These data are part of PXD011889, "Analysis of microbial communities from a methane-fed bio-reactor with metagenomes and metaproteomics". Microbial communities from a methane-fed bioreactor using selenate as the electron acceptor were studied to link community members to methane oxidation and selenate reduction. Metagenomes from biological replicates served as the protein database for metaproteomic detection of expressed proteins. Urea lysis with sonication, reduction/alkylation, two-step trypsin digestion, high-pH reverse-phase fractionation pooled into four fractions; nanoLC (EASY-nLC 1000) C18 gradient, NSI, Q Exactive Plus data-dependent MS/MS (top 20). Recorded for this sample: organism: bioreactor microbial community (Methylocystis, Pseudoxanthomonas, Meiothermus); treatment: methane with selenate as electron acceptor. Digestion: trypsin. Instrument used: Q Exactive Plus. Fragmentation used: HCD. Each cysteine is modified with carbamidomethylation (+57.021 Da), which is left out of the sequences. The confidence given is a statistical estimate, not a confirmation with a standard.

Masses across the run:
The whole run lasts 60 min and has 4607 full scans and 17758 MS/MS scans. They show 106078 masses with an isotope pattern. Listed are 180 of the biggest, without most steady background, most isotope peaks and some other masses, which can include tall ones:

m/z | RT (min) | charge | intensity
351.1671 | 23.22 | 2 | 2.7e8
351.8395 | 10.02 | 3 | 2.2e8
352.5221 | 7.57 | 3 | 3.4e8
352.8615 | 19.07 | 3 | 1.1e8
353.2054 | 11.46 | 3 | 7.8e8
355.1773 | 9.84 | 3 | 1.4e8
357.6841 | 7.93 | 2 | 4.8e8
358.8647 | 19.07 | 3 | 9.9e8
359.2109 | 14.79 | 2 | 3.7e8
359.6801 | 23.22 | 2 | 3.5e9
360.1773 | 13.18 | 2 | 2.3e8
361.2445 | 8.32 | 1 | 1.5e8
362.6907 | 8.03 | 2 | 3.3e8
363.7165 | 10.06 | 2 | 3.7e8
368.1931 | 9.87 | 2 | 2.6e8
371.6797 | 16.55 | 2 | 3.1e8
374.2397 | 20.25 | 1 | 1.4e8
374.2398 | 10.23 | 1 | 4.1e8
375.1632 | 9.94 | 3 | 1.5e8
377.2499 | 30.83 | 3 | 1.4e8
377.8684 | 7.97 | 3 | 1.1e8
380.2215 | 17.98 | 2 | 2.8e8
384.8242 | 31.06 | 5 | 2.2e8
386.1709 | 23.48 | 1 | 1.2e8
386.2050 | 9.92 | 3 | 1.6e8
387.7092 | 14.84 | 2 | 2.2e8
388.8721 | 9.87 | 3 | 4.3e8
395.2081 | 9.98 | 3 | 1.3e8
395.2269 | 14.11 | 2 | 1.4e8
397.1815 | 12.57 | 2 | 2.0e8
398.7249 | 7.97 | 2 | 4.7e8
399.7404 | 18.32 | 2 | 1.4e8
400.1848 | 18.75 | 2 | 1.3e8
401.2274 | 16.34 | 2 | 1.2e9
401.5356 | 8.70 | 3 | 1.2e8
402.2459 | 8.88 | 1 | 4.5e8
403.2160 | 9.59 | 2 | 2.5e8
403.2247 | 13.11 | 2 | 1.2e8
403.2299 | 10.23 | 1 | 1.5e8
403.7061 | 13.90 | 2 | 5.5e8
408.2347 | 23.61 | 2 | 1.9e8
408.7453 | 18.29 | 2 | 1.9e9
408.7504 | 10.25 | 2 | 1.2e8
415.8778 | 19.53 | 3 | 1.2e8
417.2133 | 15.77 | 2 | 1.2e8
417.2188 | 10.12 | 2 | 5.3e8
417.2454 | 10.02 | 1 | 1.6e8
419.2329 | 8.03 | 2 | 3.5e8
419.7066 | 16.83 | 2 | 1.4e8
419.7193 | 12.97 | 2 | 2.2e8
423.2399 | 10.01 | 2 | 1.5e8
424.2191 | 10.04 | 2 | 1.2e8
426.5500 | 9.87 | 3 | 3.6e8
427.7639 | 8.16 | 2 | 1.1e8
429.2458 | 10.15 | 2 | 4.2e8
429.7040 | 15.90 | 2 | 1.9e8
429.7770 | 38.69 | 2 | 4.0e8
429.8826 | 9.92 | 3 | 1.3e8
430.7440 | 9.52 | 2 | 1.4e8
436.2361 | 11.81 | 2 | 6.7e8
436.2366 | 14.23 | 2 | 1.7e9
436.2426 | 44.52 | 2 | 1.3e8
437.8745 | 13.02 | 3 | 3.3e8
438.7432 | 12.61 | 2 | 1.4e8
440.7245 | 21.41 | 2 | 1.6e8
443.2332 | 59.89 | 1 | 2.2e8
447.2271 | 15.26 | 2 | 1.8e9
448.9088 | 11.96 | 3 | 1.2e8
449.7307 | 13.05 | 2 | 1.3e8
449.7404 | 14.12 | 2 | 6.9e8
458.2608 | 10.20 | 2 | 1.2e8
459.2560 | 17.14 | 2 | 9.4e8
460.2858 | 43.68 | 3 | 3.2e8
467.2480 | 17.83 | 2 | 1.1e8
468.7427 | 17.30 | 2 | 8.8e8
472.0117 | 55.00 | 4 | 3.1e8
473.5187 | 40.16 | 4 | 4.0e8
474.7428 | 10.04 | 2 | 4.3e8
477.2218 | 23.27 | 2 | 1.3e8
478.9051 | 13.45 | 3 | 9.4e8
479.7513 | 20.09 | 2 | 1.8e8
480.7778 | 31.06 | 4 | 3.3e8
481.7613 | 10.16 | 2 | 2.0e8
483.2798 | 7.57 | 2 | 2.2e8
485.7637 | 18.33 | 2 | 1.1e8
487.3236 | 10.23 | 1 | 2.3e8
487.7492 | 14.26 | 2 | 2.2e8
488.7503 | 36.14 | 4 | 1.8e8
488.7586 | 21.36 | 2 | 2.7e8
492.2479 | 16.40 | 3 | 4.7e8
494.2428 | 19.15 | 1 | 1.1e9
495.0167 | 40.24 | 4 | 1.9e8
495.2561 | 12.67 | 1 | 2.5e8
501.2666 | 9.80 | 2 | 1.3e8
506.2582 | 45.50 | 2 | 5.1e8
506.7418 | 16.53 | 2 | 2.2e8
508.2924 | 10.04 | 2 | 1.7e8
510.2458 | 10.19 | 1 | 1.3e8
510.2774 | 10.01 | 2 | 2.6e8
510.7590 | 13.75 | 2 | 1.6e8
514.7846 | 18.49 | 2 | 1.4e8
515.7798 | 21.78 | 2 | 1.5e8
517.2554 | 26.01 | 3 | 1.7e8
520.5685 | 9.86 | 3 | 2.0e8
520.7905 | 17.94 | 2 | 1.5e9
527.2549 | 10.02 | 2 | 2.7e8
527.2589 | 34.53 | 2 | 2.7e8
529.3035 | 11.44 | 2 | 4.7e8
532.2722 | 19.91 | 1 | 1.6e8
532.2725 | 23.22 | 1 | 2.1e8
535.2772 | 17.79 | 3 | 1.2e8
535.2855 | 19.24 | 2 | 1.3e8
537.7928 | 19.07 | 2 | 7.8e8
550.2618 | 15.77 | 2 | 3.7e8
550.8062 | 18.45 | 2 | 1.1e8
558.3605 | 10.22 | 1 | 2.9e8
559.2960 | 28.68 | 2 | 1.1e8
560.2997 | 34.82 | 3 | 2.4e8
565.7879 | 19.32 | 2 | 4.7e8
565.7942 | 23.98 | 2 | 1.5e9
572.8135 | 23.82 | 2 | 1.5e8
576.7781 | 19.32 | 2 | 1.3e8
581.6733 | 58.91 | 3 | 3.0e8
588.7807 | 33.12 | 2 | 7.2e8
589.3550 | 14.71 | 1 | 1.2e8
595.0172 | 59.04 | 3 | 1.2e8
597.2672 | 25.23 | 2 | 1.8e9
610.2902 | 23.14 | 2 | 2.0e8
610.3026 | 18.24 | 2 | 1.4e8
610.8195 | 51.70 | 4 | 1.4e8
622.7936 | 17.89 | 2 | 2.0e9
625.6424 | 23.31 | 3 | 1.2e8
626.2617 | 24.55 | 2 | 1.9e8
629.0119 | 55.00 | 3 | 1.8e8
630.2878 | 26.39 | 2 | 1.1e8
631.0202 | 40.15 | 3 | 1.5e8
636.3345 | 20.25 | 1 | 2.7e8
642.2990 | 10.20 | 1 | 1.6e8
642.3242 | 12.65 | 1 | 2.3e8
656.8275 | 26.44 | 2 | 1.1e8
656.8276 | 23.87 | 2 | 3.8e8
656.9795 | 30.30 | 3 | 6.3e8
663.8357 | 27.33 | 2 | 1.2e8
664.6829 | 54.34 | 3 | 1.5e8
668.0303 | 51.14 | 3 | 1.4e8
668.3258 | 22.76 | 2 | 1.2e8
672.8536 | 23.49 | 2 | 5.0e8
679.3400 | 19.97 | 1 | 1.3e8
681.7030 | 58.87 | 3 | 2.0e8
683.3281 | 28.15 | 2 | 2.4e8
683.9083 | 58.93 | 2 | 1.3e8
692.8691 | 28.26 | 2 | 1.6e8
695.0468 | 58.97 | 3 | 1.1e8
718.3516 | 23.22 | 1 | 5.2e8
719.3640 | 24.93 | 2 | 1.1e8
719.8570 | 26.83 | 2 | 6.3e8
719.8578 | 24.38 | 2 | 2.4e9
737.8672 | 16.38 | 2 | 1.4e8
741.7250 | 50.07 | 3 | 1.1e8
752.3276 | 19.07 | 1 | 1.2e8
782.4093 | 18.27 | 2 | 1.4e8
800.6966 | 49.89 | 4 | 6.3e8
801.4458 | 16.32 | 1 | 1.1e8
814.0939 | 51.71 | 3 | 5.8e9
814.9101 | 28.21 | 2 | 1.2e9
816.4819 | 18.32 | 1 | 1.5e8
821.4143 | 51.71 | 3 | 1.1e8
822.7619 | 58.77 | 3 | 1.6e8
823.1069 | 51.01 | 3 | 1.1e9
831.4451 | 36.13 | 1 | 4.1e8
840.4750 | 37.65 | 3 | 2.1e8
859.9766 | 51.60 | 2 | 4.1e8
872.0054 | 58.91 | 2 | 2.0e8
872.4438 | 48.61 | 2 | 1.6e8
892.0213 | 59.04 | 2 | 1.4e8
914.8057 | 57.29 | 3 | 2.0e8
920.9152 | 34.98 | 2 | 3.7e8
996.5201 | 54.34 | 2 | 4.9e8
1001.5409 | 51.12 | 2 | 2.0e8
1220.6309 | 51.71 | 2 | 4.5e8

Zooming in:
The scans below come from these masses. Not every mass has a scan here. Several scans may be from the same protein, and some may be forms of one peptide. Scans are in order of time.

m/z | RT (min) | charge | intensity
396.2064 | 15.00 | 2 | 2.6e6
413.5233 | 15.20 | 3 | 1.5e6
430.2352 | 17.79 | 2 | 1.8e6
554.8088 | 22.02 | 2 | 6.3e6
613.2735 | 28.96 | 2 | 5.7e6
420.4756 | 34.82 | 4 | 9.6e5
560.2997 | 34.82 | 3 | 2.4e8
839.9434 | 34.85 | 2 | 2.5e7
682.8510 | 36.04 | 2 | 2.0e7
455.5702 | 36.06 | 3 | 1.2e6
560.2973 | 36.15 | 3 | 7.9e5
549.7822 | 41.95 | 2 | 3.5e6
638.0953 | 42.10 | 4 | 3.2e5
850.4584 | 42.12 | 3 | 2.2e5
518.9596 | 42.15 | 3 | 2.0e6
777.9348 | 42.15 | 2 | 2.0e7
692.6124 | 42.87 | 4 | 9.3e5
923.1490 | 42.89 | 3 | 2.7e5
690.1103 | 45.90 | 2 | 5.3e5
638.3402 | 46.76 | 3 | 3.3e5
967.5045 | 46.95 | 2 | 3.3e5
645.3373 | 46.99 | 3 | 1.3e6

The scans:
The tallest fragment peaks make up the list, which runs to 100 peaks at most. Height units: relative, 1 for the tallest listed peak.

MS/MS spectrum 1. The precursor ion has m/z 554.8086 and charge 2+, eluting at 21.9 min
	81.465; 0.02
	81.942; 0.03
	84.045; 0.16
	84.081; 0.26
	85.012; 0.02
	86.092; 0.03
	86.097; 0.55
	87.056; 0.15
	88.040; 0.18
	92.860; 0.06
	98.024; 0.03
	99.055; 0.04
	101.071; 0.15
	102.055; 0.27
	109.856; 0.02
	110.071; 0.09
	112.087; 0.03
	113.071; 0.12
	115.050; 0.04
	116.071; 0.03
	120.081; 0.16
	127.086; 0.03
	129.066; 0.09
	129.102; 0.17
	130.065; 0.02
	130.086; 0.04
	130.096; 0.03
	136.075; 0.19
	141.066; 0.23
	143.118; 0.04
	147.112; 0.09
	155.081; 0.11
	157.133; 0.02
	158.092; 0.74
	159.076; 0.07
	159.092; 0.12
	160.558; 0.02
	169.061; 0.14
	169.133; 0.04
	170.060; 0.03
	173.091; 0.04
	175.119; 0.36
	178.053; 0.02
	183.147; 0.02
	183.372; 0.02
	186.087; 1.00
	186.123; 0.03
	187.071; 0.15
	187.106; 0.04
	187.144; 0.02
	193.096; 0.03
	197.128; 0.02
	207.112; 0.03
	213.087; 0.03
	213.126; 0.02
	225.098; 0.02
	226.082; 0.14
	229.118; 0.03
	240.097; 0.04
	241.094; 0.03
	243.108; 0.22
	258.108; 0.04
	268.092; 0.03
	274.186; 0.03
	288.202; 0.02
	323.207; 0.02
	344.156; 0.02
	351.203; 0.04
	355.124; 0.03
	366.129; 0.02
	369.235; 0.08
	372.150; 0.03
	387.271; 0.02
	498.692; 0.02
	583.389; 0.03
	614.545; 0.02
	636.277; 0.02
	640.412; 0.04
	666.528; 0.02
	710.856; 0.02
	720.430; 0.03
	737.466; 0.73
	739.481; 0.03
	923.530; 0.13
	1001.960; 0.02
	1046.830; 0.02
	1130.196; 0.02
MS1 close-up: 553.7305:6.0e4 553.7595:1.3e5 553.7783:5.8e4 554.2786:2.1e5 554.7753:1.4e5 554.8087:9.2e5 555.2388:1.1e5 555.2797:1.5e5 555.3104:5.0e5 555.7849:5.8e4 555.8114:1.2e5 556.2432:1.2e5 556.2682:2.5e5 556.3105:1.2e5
Labelled peaks: y1 +R at 175.119 | y2 +V at 274.186 | y3 +L at 387.271 | y5 +PV at 583.389 | y6 +G at 640.412 | y7 +P at 737.466 | y7^2 at 369.235 | y9 +GE at 923.530 | b2 +NA at 186.087 | b3 +G at 243.108 | b4 +E at 372.150 | b2-NH3 at 169.061 | b3-H2O at 225.098 | b3-NH3 at 226.082 | b4-NH3 at 355.124 | a1 at 87.056 | a2 at 158.092 | a4 at 344.156 | internal AG-CO at 101.071 | internal PG-CO at 127.086 | internal AG at 129.066 | internal PG at 155.081 | internal GE-CO at 159.076 | internal PV-CO at 169.133 | internal GE at 187.071 | internal PV at 197.128 | internal AGE-H2O at 240.097 | internal AGE at 258.108 | internal PGPV at 351.203 | immonium E-H2O at 84.045 | immonium L/I at 86.097 | immonium E at 102.055 | immonium R-NH3 at 112.087
Candidate sequences:
* NAGEPGPVLVR | very high
Source protein: Methane monooxygenase/ammonia monooxygenase subunit B (LMG27198_06180, A0A9W6GU36, Methylocystis echinoides)

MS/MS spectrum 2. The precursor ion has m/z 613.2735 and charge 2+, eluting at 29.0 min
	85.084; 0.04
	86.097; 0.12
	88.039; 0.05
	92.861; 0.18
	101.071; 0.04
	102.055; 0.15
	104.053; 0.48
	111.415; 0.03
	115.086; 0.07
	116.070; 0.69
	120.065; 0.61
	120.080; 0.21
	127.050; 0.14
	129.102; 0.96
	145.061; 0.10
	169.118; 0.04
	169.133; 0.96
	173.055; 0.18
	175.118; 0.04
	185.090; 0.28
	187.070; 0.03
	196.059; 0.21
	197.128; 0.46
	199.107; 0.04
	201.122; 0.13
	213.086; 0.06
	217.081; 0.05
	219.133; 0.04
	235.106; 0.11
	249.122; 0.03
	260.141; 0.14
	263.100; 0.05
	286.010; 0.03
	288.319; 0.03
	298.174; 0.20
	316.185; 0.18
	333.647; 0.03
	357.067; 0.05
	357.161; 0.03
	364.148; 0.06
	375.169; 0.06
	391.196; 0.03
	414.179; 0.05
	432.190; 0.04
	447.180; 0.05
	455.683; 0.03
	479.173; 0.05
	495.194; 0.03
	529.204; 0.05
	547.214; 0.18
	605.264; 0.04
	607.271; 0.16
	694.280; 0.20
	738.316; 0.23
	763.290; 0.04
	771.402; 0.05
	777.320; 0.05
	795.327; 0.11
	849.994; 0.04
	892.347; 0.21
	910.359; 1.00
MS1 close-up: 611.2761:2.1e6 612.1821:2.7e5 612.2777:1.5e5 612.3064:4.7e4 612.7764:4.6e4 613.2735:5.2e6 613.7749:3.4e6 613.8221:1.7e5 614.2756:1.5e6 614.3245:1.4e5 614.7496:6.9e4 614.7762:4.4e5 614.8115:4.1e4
Labelled peaks: y1 +T at 120.065 | y2 +V at 219.133 | y3 +P at 316.185 | b2 +GD at 173.055 | b4 +MK at 432.190 | b5 +D at 547.214 | b6 +F at 694.280 | b7 +T at 795.327 | b8 +D at 910.359 | b8^2 at 455.683 | y1-H2O at 102.055 | y2-H2O at 201.122 | y3-H2O at 298.174 | b4-H2O at 414.179 | b5-H2O at 529.204 | b7-H2O at 777.320 | b8-H2O at 892.347 | a2 at 145.061 | internal PV-CO at 169.133 | internal DP-CO at 185.090 | internal PV at 197.128 | internal DP at 213.086 | internal TD at 217.081 | internal DF-CO at 235.106 | internal FT at 249.122 | internal MK at 260.141 | internal DF at 263.100 | internal DFT at 364.148 | internal DMK at 375.169 | internal KDF at 391.196 | internal DFTD at 479.173 | immonium D at 88.039 | immonium M at 104.053 | immonium F at 120.080
Candidate sequences:
* GDMKDFTDPVT | very high
Source protein: Methane monooxygenase/ammonia monooxygenase subunit B (LMG27198_06180, A0A9W6GU36, Methylocystis echinoides)

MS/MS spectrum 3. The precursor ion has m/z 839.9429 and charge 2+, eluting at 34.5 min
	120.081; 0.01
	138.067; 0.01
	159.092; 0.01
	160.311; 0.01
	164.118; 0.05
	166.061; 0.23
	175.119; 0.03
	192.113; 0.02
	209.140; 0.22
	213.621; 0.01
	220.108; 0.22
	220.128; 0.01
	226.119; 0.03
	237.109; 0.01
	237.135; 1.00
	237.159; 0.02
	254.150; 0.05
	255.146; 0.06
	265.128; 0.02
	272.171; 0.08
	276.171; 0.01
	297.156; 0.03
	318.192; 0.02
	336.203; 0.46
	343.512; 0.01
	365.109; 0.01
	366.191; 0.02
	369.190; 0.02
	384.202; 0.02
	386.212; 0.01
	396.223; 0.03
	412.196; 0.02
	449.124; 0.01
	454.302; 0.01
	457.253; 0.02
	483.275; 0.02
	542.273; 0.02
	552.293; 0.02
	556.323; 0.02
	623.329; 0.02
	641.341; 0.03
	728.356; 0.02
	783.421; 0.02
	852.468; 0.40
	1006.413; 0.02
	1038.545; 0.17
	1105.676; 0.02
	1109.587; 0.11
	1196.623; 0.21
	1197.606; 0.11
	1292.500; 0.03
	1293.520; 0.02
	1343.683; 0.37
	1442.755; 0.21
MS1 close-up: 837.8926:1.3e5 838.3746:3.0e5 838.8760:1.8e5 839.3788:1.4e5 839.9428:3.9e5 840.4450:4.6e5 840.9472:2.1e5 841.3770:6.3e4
Labelled peaks: y1 +R at 175.119 | y2 +P at 272.171 | y3 +N at 386.212 | y4 +A at 457.253 | y5 +V at 556.323 | y8 +PQA at 852.468 | y9 +W at 1038.545 | y10 +A at 1109.587 | y11 +S at 1196.623 | y12 +F at 1343.683 | y13 +V at 1442.755 | b2 +VH at 237.135 | b3 +V at 336.203 | b4 +F at 483.275 | b6 +SA at 641.341 | y2-NH3 at 255.146 | y3-NH3 at 369.190 | b3-H2O at 318.192 | b5-H2O at 552.293 | b6-H2O at 623.329 | a2 at 209.140 | internal PQ at 226.119 | internal PQA at 297.156 | internal HVF at 384.202 | internal PQAV at 396.223 | internal WPQ at 412.196 | immonium F at 120.081 | immonium W at 159.092
Candidate sequences:
* VHVFSAWPQAVANPR | very high
Source protein: Methane monooxygenase/ammonia monooxygenase subunit B (LMG27198_06180, A0A9W6GU36, Methylocystis echinoides)

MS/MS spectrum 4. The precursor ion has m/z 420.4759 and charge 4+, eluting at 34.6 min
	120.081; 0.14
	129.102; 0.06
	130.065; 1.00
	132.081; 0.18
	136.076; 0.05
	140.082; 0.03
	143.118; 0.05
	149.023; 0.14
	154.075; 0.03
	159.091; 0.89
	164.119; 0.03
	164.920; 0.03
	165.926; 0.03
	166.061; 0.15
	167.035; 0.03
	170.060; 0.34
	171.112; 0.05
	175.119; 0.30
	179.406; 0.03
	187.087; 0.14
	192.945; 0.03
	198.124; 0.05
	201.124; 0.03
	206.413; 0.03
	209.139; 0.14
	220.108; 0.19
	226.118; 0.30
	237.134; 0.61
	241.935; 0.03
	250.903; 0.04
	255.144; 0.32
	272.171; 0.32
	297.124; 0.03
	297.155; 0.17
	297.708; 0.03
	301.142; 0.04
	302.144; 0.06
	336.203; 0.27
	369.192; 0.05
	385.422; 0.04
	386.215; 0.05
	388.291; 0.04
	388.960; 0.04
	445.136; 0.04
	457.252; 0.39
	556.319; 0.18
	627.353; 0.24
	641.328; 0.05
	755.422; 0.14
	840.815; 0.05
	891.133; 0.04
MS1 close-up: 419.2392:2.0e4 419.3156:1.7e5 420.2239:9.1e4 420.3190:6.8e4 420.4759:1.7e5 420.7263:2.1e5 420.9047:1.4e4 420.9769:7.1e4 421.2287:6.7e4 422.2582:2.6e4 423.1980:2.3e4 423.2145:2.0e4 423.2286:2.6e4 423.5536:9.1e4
The same neutral mass as scan 3, in a different charge state and at about the same time. The peaks in common include scan 3's b2, b3, y1, y2, y3, y4 and y5.
Labelled peaks: y1 +R at 175.119 | y2 +P at 272.171 | y3 +N at 386.215 | y4 +A at 457.252 | y5 +V at 556.319 | y6 +A at 627.353 | y7 +Q at 755.422 | b2 +VH at 237.134 | b3 +V at 336.203 | y2-NH3 at 255.144 | y3-NH3 at 369.192 | a2 at 209.139 | internal AV-CO at 143.118 | internal AV at 171.112 | internal PQ-CO at 198.124 | internal PQ at 226.118 | internal PQA at 297.155 | immonium F at 120.081 | immonium W at 159.091
Candidate sequences:
* VHVFSAWPQAVANPR | very high
Source protein: Methane monooxygenase/ammonia monooxygenase subunit B (LMG27198_06180, A0A9W6GU36, Methylocystis echinoides)

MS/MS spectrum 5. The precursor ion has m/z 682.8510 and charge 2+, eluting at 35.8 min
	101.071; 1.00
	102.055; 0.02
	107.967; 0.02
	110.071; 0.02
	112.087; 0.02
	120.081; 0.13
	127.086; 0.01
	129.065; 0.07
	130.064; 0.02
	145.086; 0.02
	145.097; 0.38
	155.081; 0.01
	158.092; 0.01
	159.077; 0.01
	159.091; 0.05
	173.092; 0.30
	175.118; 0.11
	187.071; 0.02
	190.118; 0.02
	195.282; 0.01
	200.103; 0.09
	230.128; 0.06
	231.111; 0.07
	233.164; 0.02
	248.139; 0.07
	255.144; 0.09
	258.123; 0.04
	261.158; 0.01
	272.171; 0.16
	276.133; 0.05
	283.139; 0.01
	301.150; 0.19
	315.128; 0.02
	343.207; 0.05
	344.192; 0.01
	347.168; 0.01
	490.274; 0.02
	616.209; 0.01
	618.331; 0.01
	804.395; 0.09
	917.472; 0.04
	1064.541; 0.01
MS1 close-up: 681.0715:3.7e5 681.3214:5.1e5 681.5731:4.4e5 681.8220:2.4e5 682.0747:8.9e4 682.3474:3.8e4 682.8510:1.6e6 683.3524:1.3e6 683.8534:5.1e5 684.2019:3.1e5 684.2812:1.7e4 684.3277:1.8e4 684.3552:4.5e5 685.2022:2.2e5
Labelled peaks: y1 +R at 175.118 | y2 +P at 272.171 | y3 +A at 343.207 | y4 +F at 490.274 | y7 +GEQ at 804.395 | y8 +I at 917.472 | y9 +F at 1064.541 | b2 +TA at 173.092 | b3 +Q at 301.150 | b6 +FIG at 618.331 | y1-NH3 at 158.092 | y2-NH3 at 255.144 | b2-H2O at 155.081 | b3-H2O at 283.139 | a2 at 145.097 | internal GE-CO at 159.077 | internal GE at 187.071 | internal AQ at 200.103 | internal FI-CO at 233.164 | internal QF-CO at 248.139 | internal FI at 261.158 | internal QF at 276.133 | internal GEQ at 315.128 | internal AQF at 347.168 | immonium Q at 101.071 | immonium E at 102.055 | immonium R-NH3 at 112.087 | immonium F at 120.081
Candidate sequences:
* TAQFIGEQFAPR | very high
Source protein: Methane monooxygenase/ammonia monooxygenase subunit B (LMG27198_06180, A0A9W6GU36, Methylocystis echinoides)

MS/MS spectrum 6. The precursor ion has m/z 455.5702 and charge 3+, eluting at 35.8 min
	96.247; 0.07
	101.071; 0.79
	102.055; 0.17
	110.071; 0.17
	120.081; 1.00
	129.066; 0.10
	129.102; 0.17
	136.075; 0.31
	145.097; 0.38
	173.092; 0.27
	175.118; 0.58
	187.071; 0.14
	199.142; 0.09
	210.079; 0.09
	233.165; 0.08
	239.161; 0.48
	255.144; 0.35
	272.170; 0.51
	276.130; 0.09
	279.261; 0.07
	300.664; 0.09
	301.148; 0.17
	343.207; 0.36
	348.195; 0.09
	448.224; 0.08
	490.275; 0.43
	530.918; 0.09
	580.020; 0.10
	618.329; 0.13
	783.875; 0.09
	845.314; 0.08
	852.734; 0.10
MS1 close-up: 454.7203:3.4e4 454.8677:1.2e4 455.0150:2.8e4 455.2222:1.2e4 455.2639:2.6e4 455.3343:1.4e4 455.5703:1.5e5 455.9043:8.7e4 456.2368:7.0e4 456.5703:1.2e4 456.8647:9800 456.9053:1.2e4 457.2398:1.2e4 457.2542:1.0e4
The same neutral mass as scan 5, at another charge and at about the same time. Recurring here: that scan's b2, b3, b6, y1, y2, y3 and y4.
Labelled peaks: y1 +R at 175.118 | y2 +P at 272.170 | y3 +A at 343.207 | y4 +F at 490.275 | b2 +TA at 173.092 | b3 +Q at 301.148 | b4 +F at 448.224 | b6 +IG at 618.329 | y2-NH3 at 255.144 | a2 at 145.097 | internal GE at 187.071 | immonium Q at 101.071 | immonium E at 102.055 | immonium F at 120.081
Candidate sequences:
* TAQFIGEQFAPR | very high
Source protein: Methane monooxygenase/ammonia monooxygenase subunit B (LMG27198_06180, A0A9W6GU36, Methylocystis echinoides)

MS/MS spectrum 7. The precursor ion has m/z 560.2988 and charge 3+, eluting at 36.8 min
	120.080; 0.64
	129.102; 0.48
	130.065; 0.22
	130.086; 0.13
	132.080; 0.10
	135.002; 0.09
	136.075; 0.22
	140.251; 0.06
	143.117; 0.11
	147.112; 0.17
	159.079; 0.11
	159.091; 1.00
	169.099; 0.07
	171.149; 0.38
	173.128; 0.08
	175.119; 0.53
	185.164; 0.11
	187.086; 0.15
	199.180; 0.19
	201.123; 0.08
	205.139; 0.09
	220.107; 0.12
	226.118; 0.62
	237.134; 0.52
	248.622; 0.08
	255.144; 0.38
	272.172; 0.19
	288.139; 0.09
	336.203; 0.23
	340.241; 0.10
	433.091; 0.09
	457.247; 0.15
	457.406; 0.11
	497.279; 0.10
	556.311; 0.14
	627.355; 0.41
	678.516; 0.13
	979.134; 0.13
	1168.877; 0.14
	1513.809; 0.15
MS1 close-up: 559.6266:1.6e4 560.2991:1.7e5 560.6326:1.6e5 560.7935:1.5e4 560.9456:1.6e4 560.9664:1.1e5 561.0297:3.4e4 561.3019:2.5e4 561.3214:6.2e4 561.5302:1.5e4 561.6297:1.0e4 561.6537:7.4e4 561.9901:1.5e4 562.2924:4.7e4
The same neutral mass as scan 4, in a different charge state, but 2 min later. Recurring here: scan 4's b2, b3, y1, y2, y4 and y6.
Labelled peaks: y1 +R at 175.119 | y2 +P at 272.172 | y4 +AN at 457.247 | y6 +AV at 627.355 | b2 +VH at 237.134 | b3 +V at 336.203 | y2-NH3 at 255.144 | internal PQ at 226.118 | immonium F at 120.080 | immonium W at 159.091
Candidate sequences:
* VHVFSAWPQAVANPR | very high
Source protein: Methane monooxygenase/ammonia monooxygenase subunit B (LMG27198_06180, A0A9W6GU36, Methylocystis echinoides)

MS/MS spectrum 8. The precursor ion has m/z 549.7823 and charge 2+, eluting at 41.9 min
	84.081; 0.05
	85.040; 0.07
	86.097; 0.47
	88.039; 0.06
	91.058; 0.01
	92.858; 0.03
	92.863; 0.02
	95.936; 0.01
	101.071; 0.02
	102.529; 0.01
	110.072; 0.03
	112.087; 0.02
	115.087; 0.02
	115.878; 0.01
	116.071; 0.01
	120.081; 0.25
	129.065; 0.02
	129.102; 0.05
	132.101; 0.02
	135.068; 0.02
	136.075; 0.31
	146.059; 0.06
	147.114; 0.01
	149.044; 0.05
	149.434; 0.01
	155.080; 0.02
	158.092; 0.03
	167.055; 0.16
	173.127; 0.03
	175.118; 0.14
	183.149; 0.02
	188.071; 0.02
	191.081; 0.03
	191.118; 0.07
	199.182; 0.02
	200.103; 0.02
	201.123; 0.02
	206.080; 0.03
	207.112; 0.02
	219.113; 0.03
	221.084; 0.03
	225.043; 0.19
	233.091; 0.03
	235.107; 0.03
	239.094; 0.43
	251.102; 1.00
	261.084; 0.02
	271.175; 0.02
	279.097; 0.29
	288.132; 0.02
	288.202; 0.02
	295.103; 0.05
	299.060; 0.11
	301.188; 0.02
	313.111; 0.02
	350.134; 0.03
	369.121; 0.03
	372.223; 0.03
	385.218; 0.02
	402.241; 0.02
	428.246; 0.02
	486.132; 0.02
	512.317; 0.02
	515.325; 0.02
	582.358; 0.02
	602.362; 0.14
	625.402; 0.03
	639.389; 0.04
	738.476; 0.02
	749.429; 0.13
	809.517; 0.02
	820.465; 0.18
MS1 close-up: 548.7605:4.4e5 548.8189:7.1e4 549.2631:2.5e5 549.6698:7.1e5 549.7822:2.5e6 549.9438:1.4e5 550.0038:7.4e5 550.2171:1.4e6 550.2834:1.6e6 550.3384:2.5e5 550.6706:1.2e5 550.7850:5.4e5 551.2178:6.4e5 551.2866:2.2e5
Labelled peaks: y1 +R at 175.118 | y2 +L at 288.202 | y3 +N at 402.241 | y4 +I at 515.325 | y5 +S at 602.362 | y6 +F at 749.429 | y7 +A at 820.465 | b2 +DY at 279.097 | b3 +A at 350.134 | y1-NH3 at 158.092 | y2-NH3 at 271.175 | y3-NH3 at 385.218 | b2-H2O at 261.084 | a1 at 88.039 | a2 at 251.102 | internal SI-CO at 173.127 | internal AF-CO at 191.118 | internal SI at 201.123 | internal YA-CO at 207.112 | internal AF at 219.113 | internal YA at 235.107 | internal SINL at 428.246 | immonium L/I at 86.097 | immonium R-NH3 at 112.087 | immonium F at 120.081 | immonium Y at 136.075
Candidate sequences:
* DYAFSINLR | very high
Source protein: Methane monooxygenase/ammonia monooxygenase subunit B (LMG27198_06180, A0A9W6GU36, Methylocystis echinoides)

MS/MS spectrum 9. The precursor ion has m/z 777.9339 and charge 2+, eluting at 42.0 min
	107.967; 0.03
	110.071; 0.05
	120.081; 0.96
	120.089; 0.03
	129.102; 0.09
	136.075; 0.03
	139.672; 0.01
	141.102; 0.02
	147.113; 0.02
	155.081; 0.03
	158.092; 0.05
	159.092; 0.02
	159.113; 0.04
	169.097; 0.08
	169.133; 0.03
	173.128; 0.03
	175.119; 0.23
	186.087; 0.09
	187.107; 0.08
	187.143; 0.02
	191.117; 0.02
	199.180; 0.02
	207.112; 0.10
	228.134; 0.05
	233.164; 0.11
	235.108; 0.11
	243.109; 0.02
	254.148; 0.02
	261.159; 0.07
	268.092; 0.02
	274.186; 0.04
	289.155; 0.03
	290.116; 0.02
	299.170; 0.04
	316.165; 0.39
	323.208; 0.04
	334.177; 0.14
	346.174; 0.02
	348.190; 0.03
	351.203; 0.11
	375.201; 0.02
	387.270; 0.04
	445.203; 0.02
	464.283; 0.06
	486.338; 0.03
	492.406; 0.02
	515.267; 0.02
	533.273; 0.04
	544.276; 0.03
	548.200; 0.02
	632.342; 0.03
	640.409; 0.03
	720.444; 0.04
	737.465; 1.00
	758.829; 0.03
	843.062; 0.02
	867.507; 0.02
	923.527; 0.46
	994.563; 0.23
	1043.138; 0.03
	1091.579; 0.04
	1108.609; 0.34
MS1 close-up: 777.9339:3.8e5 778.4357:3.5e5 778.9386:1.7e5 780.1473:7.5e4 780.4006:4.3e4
Compared with scan 1, this peptide measures about 446.25 Da heavier. Recurring here: that scan's y1, y2, y3, y6, y7 and y9. Shifted by that mass: scan 1's b2 to 632.342 (b6 here).
Labelled peaks: y1 +R at 175.119 | y2 +V at 274.186 | y3 +L at 387.270 | y4 +V at 486.338 | y6 +GP at 640.409 | y7 +P at 737.465 | y9 +GE at 923.527 | y10 +A at 994.563 | y11 +N at 1108.609 | b2 +VS at 187.107 | b3 +F at 334.177 | b6 +LNA at 632.342 | y1-NH3 at 158.092 | y7-NH3 at 720.444 | y11-NH3 at 1091.579 | b2-H2O at 169.097 | b3-H2O at 316.165 | b5-NH3 at 544.276 | a2 at 159.113 | internal PG at 155.081 | internal NA at 186.087 | internal SF-CO at 207.112 | internal LN at 228.134 | internal FL-CO at 233.164 | internal SF at 235.108 | internal NAG at 243.109 | internal GPV at 254.148 | internal FL at 261.159 | internal LNA at 299.170 | internal SFL at 348.190 | internal PGPV at 351.203 | internal FLN at 375.201 | internal PGPVL at 464.283 | immonium F at 120.081
Candidate sequences:
* VSFLNAGEPGPVLVR | very high
Source protein: Methane monooxygenase/ammonia monooxygenase subunit B (LMG27198_06180, A0A9W6GU36, Methylocystis echinoides)

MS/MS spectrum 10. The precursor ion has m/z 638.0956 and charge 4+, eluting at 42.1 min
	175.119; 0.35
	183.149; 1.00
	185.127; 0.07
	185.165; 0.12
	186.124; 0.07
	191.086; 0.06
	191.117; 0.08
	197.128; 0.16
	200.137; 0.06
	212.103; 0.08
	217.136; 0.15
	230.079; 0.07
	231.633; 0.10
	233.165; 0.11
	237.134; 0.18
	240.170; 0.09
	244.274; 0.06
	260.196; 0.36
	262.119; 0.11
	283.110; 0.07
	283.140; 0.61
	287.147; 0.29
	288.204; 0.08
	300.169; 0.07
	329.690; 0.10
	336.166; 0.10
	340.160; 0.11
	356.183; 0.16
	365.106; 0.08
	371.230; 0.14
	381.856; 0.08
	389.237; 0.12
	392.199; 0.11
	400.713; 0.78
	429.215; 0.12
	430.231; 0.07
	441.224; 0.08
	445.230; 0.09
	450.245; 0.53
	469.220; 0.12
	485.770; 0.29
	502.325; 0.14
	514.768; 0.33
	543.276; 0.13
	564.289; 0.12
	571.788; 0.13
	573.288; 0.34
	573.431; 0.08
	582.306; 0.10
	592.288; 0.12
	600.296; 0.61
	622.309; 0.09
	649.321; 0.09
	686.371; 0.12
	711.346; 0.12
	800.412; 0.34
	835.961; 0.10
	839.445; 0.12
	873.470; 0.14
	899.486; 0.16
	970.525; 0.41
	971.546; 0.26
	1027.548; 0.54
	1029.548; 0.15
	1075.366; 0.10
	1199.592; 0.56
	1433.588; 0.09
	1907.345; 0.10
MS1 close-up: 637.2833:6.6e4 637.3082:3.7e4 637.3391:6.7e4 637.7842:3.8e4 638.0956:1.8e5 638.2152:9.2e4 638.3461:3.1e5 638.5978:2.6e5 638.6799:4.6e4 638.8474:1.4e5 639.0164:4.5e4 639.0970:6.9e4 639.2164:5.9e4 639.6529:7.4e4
Labelled peaks: y2 +IK at 260.196 | y3 +E at 389.237 | y4 +I at 502.325 | y7 +GQW at 873.470 | y8 +P at 970.525 | y8^2 at 485.770 | y9 +G at 1027.548 | b2 +HV at 237.134 | b4 +HA at 445.230 | b5 +Q at 573.288 | b5^2 at 287.147 | b6 +I at 686.371 | b7 +N at 800.412 | b7^2 at 400.713 | b8 +V at 899.486 | b8^2 at 450.245 | b9^2 +E at 514.768 | b10^2 +G at 543.276 | b11^2 +G at 571.788 | b12 +G at 1199.592 | b12^2 at 600.296 | y3-H2O at 371.230 | b3-H2O at 356.183 | b7-NH3^2 at 392.199 | internal GGP at 212.103 | internal PGQ at 283.140 | internal WI at 300.169 | internal GPGQ at 340.160 | internal WIE at 429.215 | internal PGQW at 469.220 | internal PGQWI at 582.306 | internal PGQWIE at 711.346
Candidate sequences:
* HVHAQINVEGGGPIIGPGQWIEIK | very high
Source protein: Methane monooxygenase/ammonia monooxygenase subunit B (LMG27198_06180, A0A9W6GU36, Methylocystis echinoides)

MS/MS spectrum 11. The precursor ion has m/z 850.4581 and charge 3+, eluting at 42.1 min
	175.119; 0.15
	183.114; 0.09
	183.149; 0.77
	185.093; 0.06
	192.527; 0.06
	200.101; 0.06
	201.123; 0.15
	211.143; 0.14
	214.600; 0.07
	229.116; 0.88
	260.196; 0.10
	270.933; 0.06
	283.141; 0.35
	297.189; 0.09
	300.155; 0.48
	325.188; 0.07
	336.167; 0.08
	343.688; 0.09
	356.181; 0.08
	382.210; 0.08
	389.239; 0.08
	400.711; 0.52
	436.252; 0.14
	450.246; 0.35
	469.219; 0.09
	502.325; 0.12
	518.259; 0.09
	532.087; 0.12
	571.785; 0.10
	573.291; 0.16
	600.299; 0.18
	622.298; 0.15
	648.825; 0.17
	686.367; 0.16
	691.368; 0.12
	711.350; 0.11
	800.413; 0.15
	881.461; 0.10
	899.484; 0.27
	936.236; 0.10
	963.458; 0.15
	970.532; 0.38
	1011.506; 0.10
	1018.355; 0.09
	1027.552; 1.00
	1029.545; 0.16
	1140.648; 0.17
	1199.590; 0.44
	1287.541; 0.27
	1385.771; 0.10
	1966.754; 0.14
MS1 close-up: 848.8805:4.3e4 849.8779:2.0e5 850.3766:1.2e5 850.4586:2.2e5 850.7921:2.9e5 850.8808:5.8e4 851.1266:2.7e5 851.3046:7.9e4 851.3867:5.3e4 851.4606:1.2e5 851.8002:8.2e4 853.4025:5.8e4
The same neutral mass as scan 10, at another charge and at about the same time. The peaks in common include scan 10's b11^2, b12, b12^2, y2, y3, y4, y8 and y9.
Labelled peaks: y2 +IK at 260.196 | y3 +E at 389.239 | y4 +I at 502.325 | y8 at 970.532 | y9 +G at 1027.552 | y10 +I at 1140.648 | b5 at 573.291 | b6 +I at 686.367 | b6^2 at 343.688 | b7 +N at 800.413 | b7^2 at 400.711 | b8 +V at 899.484 | b8^2 at 450.246 | b11^2 +EGG at 571.785 | b12 +G at 1199.590 | b12^2 at 600.299 | b13^2 +P at 648.825 | b3-H2O at 356.181 | b8-H2O at 881.461 | b9-NH3 at 1011.506 | internal PI-CO at 183.149 | internal AQ at 200.101 | internal VE-CO at 201.123 | internal PI at 211.143 | internal VE at 229.116 | internal PGQ at 283.141 | internal GGPI at 325.188 | internal PGQW at 469.219 | internal PGQWIE at 711.350
Candidate sequences:
* HVHAQINVEGGGPIIGPGQWIEIK | very high
Source protein: Methane monooxygenase/ammonia monooxygenase subunit B (LMG27198_06180, A0A9W6GU36, Methylocystis echinoides)

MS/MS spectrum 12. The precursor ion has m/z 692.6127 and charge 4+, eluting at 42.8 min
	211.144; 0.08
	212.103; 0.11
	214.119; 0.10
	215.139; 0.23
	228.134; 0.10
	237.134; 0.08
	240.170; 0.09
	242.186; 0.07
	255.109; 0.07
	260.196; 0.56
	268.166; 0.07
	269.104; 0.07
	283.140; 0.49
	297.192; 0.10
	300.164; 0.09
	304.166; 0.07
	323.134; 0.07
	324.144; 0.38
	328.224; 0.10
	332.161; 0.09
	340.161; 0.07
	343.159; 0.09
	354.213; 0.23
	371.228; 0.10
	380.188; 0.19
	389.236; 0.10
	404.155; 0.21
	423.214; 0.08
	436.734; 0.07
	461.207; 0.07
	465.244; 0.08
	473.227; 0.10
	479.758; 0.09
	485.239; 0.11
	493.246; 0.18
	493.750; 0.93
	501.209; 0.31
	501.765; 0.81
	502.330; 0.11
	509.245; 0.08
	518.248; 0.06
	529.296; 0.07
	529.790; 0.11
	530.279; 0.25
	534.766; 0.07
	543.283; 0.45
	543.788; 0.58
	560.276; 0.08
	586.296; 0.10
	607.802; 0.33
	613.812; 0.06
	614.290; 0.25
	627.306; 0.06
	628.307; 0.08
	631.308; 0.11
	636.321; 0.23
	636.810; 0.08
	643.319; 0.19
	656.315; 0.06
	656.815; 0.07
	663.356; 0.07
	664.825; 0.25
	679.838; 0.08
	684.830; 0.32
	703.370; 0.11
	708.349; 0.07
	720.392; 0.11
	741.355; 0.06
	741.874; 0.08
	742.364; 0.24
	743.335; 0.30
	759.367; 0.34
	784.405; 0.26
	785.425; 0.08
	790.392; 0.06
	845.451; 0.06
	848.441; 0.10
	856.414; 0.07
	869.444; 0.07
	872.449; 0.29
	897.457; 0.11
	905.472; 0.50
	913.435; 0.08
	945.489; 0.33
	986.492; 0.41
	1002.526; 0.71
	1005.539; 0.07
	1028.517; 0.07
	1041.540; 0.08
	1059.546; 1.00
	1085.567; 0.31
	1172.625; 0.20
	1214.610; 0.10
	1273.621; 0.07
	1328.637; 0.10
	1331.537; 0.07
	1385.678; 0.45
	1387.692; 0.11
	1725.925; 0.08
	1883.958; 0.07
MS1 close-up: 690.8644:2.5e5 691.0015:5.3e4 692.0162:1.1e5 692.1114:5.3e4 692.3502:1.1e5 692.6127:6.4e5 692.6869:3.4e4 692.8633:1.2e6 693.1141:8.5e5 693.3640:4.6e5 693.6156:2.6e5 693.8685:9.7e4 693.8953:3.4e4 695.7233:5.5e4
Against scan 10, the neutral mass is about 218.07 Da heavier. Recurring here: scan 10's y2, y3 and y4.
Labelled peaks: y2 +IK at 260.196 | y3 +E at 389.236 | y4 +I at 502.330 | y5 +W(+31.99) at 720.392 | y6 +Q at 848.441 | y7 +G at 905.472 | y8 +P at 1002.526 | y8^2 at 501.765 | y9 +G at 1059.546 | y9^2 at 530.279 | y10 +I at 1172.625 | b2 +WH at 324.144 | b3 +V at 423.214 | b4 +H at 560.276 | b5 +A at 631.308 | b6 +Q at 759.367 | b6^2 at 380.188 | b7 +I at 872.449 | b7^2 at 436.734 | b8 +N at 986.492 | b8^2 at 493.750 | b9 +V at 1085.567 | b9^2 at 543.283 | b10 +E at 1214.610 | b10^2 at 607.802 | b11^2 +G at 636.321 | b12 +G at 1328.637 | b12^2 at 664.825 | b13 +G at 1385.678 | b14^2 +P at 741.874 | y2-H2O at 242.186 | y3-H2O at 371.228 | y5-NH3 at 703.370 | y8-NH3^2 at 493.246 | y9-H2O at 1041.540 | b6-H2O at 741.355 | b8-NH3^2 at 485.239 | b9-NH3^2 at 534.766 | b11-H2O^2 at 627.306 | b12-NH3^2 at 656.315 | b13-NH3^2 at 684.830 | internal PI at 211.144 | internal GGP at 212.103 | internal NV at 214.119 | internal IN at 228.134 | internal HV at 237.134 | internal GPI at 268.166 | internal PGQ at 283.140 | internal W(+31.99)I-CO at 304.166 | internal W(+31.99)I at 332.161 | internal GPGQ at 340.161 | internal NVE at 343.159 | internal GQW(+31.99) at 404.155 | internal PGQW(+31.99) at 501.209 | internal PGQW(+31.99)I at 614.290 | internal PGQW(+31.99)IE at 743.335 | b9^2 M+1 at 543.788 | b12-NH3^2 M+1 at 656.815
Candidate sequences:
* WHVHAQINVEGGGPIIGPGQW(+31.99)IEIK | high
Source protein: Methane monooxygenase/ammonia monooxygenase subunit B (LMG27198_06180, A0A9W6GU36, Methylocystis echinoides)

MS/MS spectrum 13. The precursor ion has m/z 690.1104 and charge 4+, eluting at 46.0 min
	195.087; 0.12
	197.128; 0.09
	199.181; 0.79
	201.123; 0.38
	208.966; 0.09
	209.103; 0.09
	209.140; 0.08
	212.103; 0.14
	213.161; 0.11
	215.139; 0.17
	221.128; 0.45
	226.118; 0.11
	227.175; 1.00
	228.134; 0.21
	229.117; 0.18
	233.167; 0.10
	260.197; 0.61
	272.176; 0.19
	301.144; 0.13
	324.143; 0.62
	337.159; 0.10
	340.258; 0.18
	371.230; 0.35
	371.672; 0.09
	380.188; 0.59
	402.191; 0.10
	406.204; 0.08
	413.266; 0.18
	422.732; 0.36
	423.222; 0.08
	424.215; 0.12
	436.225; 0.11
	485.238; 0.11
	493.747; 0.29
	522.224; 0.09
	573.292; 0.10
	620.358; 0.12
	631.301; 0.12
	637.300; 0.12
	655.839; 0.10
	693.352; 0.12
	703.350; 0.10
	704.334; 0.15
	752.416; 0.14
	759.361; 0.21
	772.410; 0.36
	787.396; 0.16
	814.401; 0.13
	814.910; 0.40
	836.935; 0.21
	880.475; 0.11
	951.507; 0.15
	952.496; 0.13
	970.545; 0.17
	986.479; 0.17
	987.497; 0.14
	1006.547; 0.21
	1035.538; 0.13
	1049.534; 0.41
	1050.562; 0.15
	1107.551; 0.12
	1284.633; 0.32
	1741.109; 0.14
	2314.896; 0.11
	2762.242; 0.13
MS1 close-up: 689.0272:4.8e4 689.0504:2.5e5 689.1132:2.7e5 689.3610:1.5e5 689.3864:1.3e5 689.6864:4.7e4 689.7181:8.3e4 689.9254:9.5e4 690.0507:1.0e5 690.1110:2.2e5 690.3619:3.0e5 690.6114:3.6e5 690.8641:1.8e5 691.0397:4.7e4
Labelled peaks: none
Candidate sequences: none found

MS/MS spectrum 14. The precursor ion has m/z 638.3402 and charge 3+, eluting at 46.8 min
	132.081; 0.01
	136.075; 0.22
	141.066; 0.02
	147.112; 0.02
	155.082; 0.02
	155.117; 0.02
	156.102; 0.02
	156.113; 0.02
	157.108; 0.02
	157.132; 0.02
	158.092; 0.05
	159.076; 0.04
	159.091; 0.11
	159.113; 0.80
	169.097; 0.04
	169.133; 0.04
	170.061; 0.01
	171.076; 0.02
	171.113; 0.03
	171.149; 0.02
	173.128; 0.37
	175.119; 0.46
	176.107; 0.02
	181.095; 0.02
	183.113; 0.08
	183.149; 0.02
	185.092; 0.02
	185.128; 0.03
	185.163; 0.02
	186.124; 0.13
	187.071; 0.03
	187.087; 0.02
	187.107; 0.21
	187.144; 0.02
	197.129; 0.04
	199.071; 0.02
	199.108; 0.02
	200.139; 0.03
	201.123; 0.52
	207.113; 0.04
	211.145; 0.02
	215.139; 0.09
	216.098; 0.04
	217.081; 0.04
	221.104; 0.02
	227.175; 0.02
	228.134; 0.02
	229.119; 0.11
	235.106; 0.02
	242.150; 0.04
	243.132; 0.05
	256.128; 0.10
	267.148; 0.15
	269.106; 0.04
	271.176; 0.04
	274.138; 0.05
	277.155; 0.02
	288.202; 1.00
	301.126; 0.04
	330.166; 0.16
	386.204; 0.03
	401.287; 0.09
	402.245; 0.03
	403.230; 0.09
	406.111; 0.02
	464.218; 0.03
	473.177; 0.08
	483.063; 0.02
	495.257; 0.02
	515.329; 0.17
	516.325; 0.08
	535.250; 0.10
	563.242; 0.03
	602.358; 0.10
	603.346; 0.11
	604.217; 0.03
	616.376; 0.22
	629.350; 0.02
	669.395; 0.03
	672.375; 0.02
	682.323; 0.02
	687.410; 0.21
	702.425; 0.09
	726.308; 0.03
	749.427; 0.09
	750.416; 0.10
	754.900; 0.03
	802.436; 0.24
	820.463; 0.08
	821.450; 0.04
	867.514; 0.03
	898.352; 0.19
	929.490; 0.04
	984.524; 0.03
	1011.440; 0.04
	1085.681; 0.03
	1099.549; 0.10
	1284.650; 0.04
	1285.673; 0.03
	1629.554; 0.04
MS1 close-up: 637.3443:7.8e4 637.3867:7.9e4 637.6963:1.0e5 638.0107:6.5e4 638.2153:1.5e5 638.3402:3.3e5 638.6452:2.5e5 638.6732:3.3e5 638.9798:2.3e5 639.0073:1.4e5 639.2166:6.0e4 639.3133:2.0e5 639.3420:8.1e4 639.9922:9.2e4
Labelled peaks: y1 +R at 175.119 | y2 +L at 288.202 | y3 +N(+0.98) at 403.230 | y5 +SI at 603.346 | y6 +F at 750.416 | y7 +A at 821.450 | y9 +DY at 1099.549 | y11 +GK at 1284.650 | b2 +SV at 187.107 | b3 +S at 274.138 | b6 +LEI at 629.350 | b9 +GKD at 929.490 | y1-H2O at 157.108 | y1-NH3 at 158.092 | y2-NH3 at 271.176 | y3-NH3 at 386.204 | b2-H2O at 169.097 | b3-H2O at 256.128 | a2 at 159.113 | internal IG at 171.113 | internal SL-CO at 173.128 | internal SL-H2O at 183.113 | internal GK at 186.124 | internal SL at 201.123 | internal YA-CO at 207.113 | internal LE-CO at 215.139 | internal IN(+0.98) at 229.119 | internal YA at 235.106 | internal LE at 243.132 | internal SLE at 330.166 | immonium Y at 136.075
Candidate sequences:
* SVSLEIGKDYAFSIN(+0.98)LR | very high
Source protein: Methane monooxygenase/ammonia monooxygenase subunit B (LMG27198_06180, A0A9W6GU36, Methylocystis echinoides)

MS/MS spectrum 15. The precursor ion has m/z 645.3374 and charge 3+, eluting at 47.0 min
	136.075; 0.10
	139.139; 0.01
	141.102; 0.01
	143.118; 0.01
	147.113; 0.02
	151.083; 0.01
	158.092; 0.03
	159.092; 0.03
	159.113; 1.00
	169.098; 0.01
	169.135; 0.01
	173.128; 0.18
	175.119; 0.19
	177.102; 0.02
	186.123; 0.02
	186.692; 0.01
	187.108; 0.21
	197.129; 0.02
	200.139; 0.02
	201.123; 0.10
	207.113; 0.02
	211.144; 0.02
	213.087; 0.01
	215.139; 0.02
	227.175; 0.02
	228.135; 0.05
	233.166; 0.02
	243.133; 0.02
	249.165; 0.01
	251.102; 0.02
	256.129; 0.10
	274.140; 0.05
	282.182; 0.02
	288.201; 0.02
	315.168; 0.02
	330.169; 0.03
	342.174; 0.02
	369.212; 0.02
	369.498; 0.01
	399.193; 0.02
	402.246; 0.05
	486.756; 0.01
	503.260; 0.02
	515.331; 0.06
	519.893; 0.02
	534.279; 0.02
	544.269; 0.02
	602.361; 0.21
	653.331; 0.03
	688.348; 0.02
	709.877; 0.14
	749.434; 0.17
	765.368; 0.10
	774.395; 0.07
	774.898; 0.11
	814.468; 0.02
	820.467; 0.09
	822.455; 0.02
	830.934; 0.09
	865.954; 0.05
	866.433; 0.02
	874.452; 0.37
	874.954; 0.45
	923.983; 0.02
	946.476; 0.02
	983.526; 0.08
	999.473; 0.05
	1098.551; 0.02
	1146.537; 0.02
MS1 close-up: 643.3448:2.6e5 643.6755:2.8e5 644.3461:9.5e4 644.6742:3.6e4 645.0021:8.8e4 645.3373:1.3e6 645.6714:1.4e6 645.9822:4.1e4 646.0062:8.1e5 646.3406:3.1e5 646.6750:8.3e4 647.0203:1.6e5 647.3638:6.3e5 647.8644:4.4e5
Compared with scan 14, this peptide measures about 20.99 Da heavier. Recurring here: that scan's b2, b3, y1 and y2.
Labelled peaks: y1 +R at 175.119 | y2 +L at 288.201 | y3 +N at 402.246 | y4 +I at 515.331 | y5 +S at 602.361 | y6 +F at 749.434 | y7 +A at 820.467 | y8 +Y at 983.526 | y11^2 +GKD(+21.98) at 653.331 | y12^2 +I at 709.877 | y13^2 +E at 774.395 | y14^2 +L at 830.934 | y15^2 +S at 874.452 | y16^2 +V at 923.983 | b2 +SV at 187.108 | b3 +S at 274.140 | b8 at 814.468 | y1-NH3 at 158.092 | b2-H2O at 169.098 | b3-H2O at 256.129 | b4-H2O at 369.212 | a2 at 159.113 | internal SL-CO at 173.128 | internal GK at 186.123 | internal IN-CO at 200.139 | internal SL at 201.123 | internal LE-CO at 215.139 | internal IN at 228.135 | internal LE at 243.133 | internal SIN at 315.168 | internal SLE at 330.169 | immonium Y at 136.075 | y13^2 M+1 at 774.898 | y15^2 M+1 at 874.954
Candidate sequences:
* SVSLEIGKDYAFSINLR + a sodium ion in place of a proton (+21.982 Da) (site open) | high
Source protein: Methane monooxygenase/ammonia monooxygenase subunit B (LMG27198_06180, A0A9W6GU36, Methylocystis echinoides)

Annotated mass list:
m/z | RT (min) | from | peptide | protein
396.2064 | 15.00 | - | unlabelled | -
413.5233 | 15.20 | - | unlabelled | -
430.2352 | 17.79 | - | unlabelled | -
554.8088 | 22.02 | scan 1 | NAGEPGPVLVR | Methane monooxygenase/ammonia monooxygenase subunit B (A0A9W6GU36)
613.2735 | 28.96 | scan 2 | GDMKDFTDPVT | Methane monooxygenase/ammonia monooxygenase subunit B (A0A9W6GU36)
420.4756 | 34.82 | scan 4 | VHVFSAWPQAVANPR | Methane monooxygenase/ammonia monooxygenase subunit B (A0A9W6GU36)
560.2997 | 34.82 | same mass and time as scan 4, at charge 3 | VHVFSAWPQAVANPR | Methane monooxygenase/ammonia monooxygenase subunit B (A0A9W6GU36)
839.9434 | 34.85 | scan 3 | VHVFSAWPQAVANPR | Methane monooxygenase/ammonia monooxygenase subunit B (A0A9W6GU36)
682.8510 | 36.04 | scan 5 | TAQFIGEQFAPR | Methane monooxygenase/ammonia monooxygenase subunit B (A0A9W6GU36)
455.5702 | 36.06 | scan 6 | TAQFIGEQFAPR | Methane monooxygenase/ammonia monooxygenase subunit B (A0A9W6GU36)
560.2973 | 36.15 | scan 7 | VHVFSAWPQAVANPR | Methane monooxygenase/ammonia monooxygenase subunit B (A0A9W6GU36)
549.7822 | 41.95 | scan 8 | DYAFSINLR | Methane monooxygenase/ammonia monooxygenase subunit B (A0A9W6GU36)
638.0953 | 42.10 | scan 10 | HVHAQINVEGGGPIIGPGQWIEIK | Methane monooxygenase/ammonia monooxygenase subunit B (A0A9W6GU36)
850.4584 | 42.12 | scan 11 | HVHAQINVEGGGPIIGPGQWIEIK | Methane monooxygenase/ammonia monooxygenase subunit B (A0A9W6GU36)
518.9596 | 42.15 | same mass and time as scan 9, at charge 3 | VSFLNAGEPGPVLVR | Methane monooxygenase/ammonia monooxygenase subunit B (A0A9W6GU36)
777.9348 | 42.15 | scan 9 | VSFLNAGEPGPVLVR | Methane monooxygenase/ammonia monooxygenase subunit B (A0A9W6GU36)
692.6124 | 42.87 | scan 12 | WHVHAQINVEGGGPIIGPGQW(+31.99)IEIK | Methane monooxygenase/ammonia monooxygenase subunit B (A0A9W6GU36)
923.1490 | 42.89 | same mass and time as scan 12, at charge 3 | WHVHAQINVEGGGPIIGPGQW(+31.99)IEIK | Methane monooxygenase/ammonia monooxygenase subunit B (A0A9W6GU36)
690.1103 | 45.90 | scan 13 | unlabelled | -
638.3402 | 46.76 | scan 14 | SVSLEIGKDYAFSIN(+0.98)LR | Methane monooxygenase/ammonia monooxygenase subunit B (A0A9W6GU36)
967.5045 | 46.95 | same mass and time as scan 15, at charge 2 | SVSLEIGKDYAFSINLR and a sodium ion in place of a proton (+21.982 Da), position not fixed by the fragments | Methane monooxygenase/ammonia monooxygenase subunit B (A0A9W6GU36)
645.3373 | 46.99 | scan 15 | SVSLEIGKDYAFSINLR, carrying a sodium ion in place of a proton (+21.982 Da) at an undetermined site | Methane monooxygenase/ammonia monooxygenase subunit B (A0A9W6GU36)

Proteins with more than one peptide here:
- Scans 1, 2, 3, 4, 5, 6, 7, 8, 9, 10, 11, 12, 14 and 15: 9 peptides of Methane monooxygenase/ammonia monooxygenase subunit B (LMG27198_06180, A0A9W6GU36, Methylocystis echinoides). These scans cover residues 67-125 and 132-167 of its 419 residues.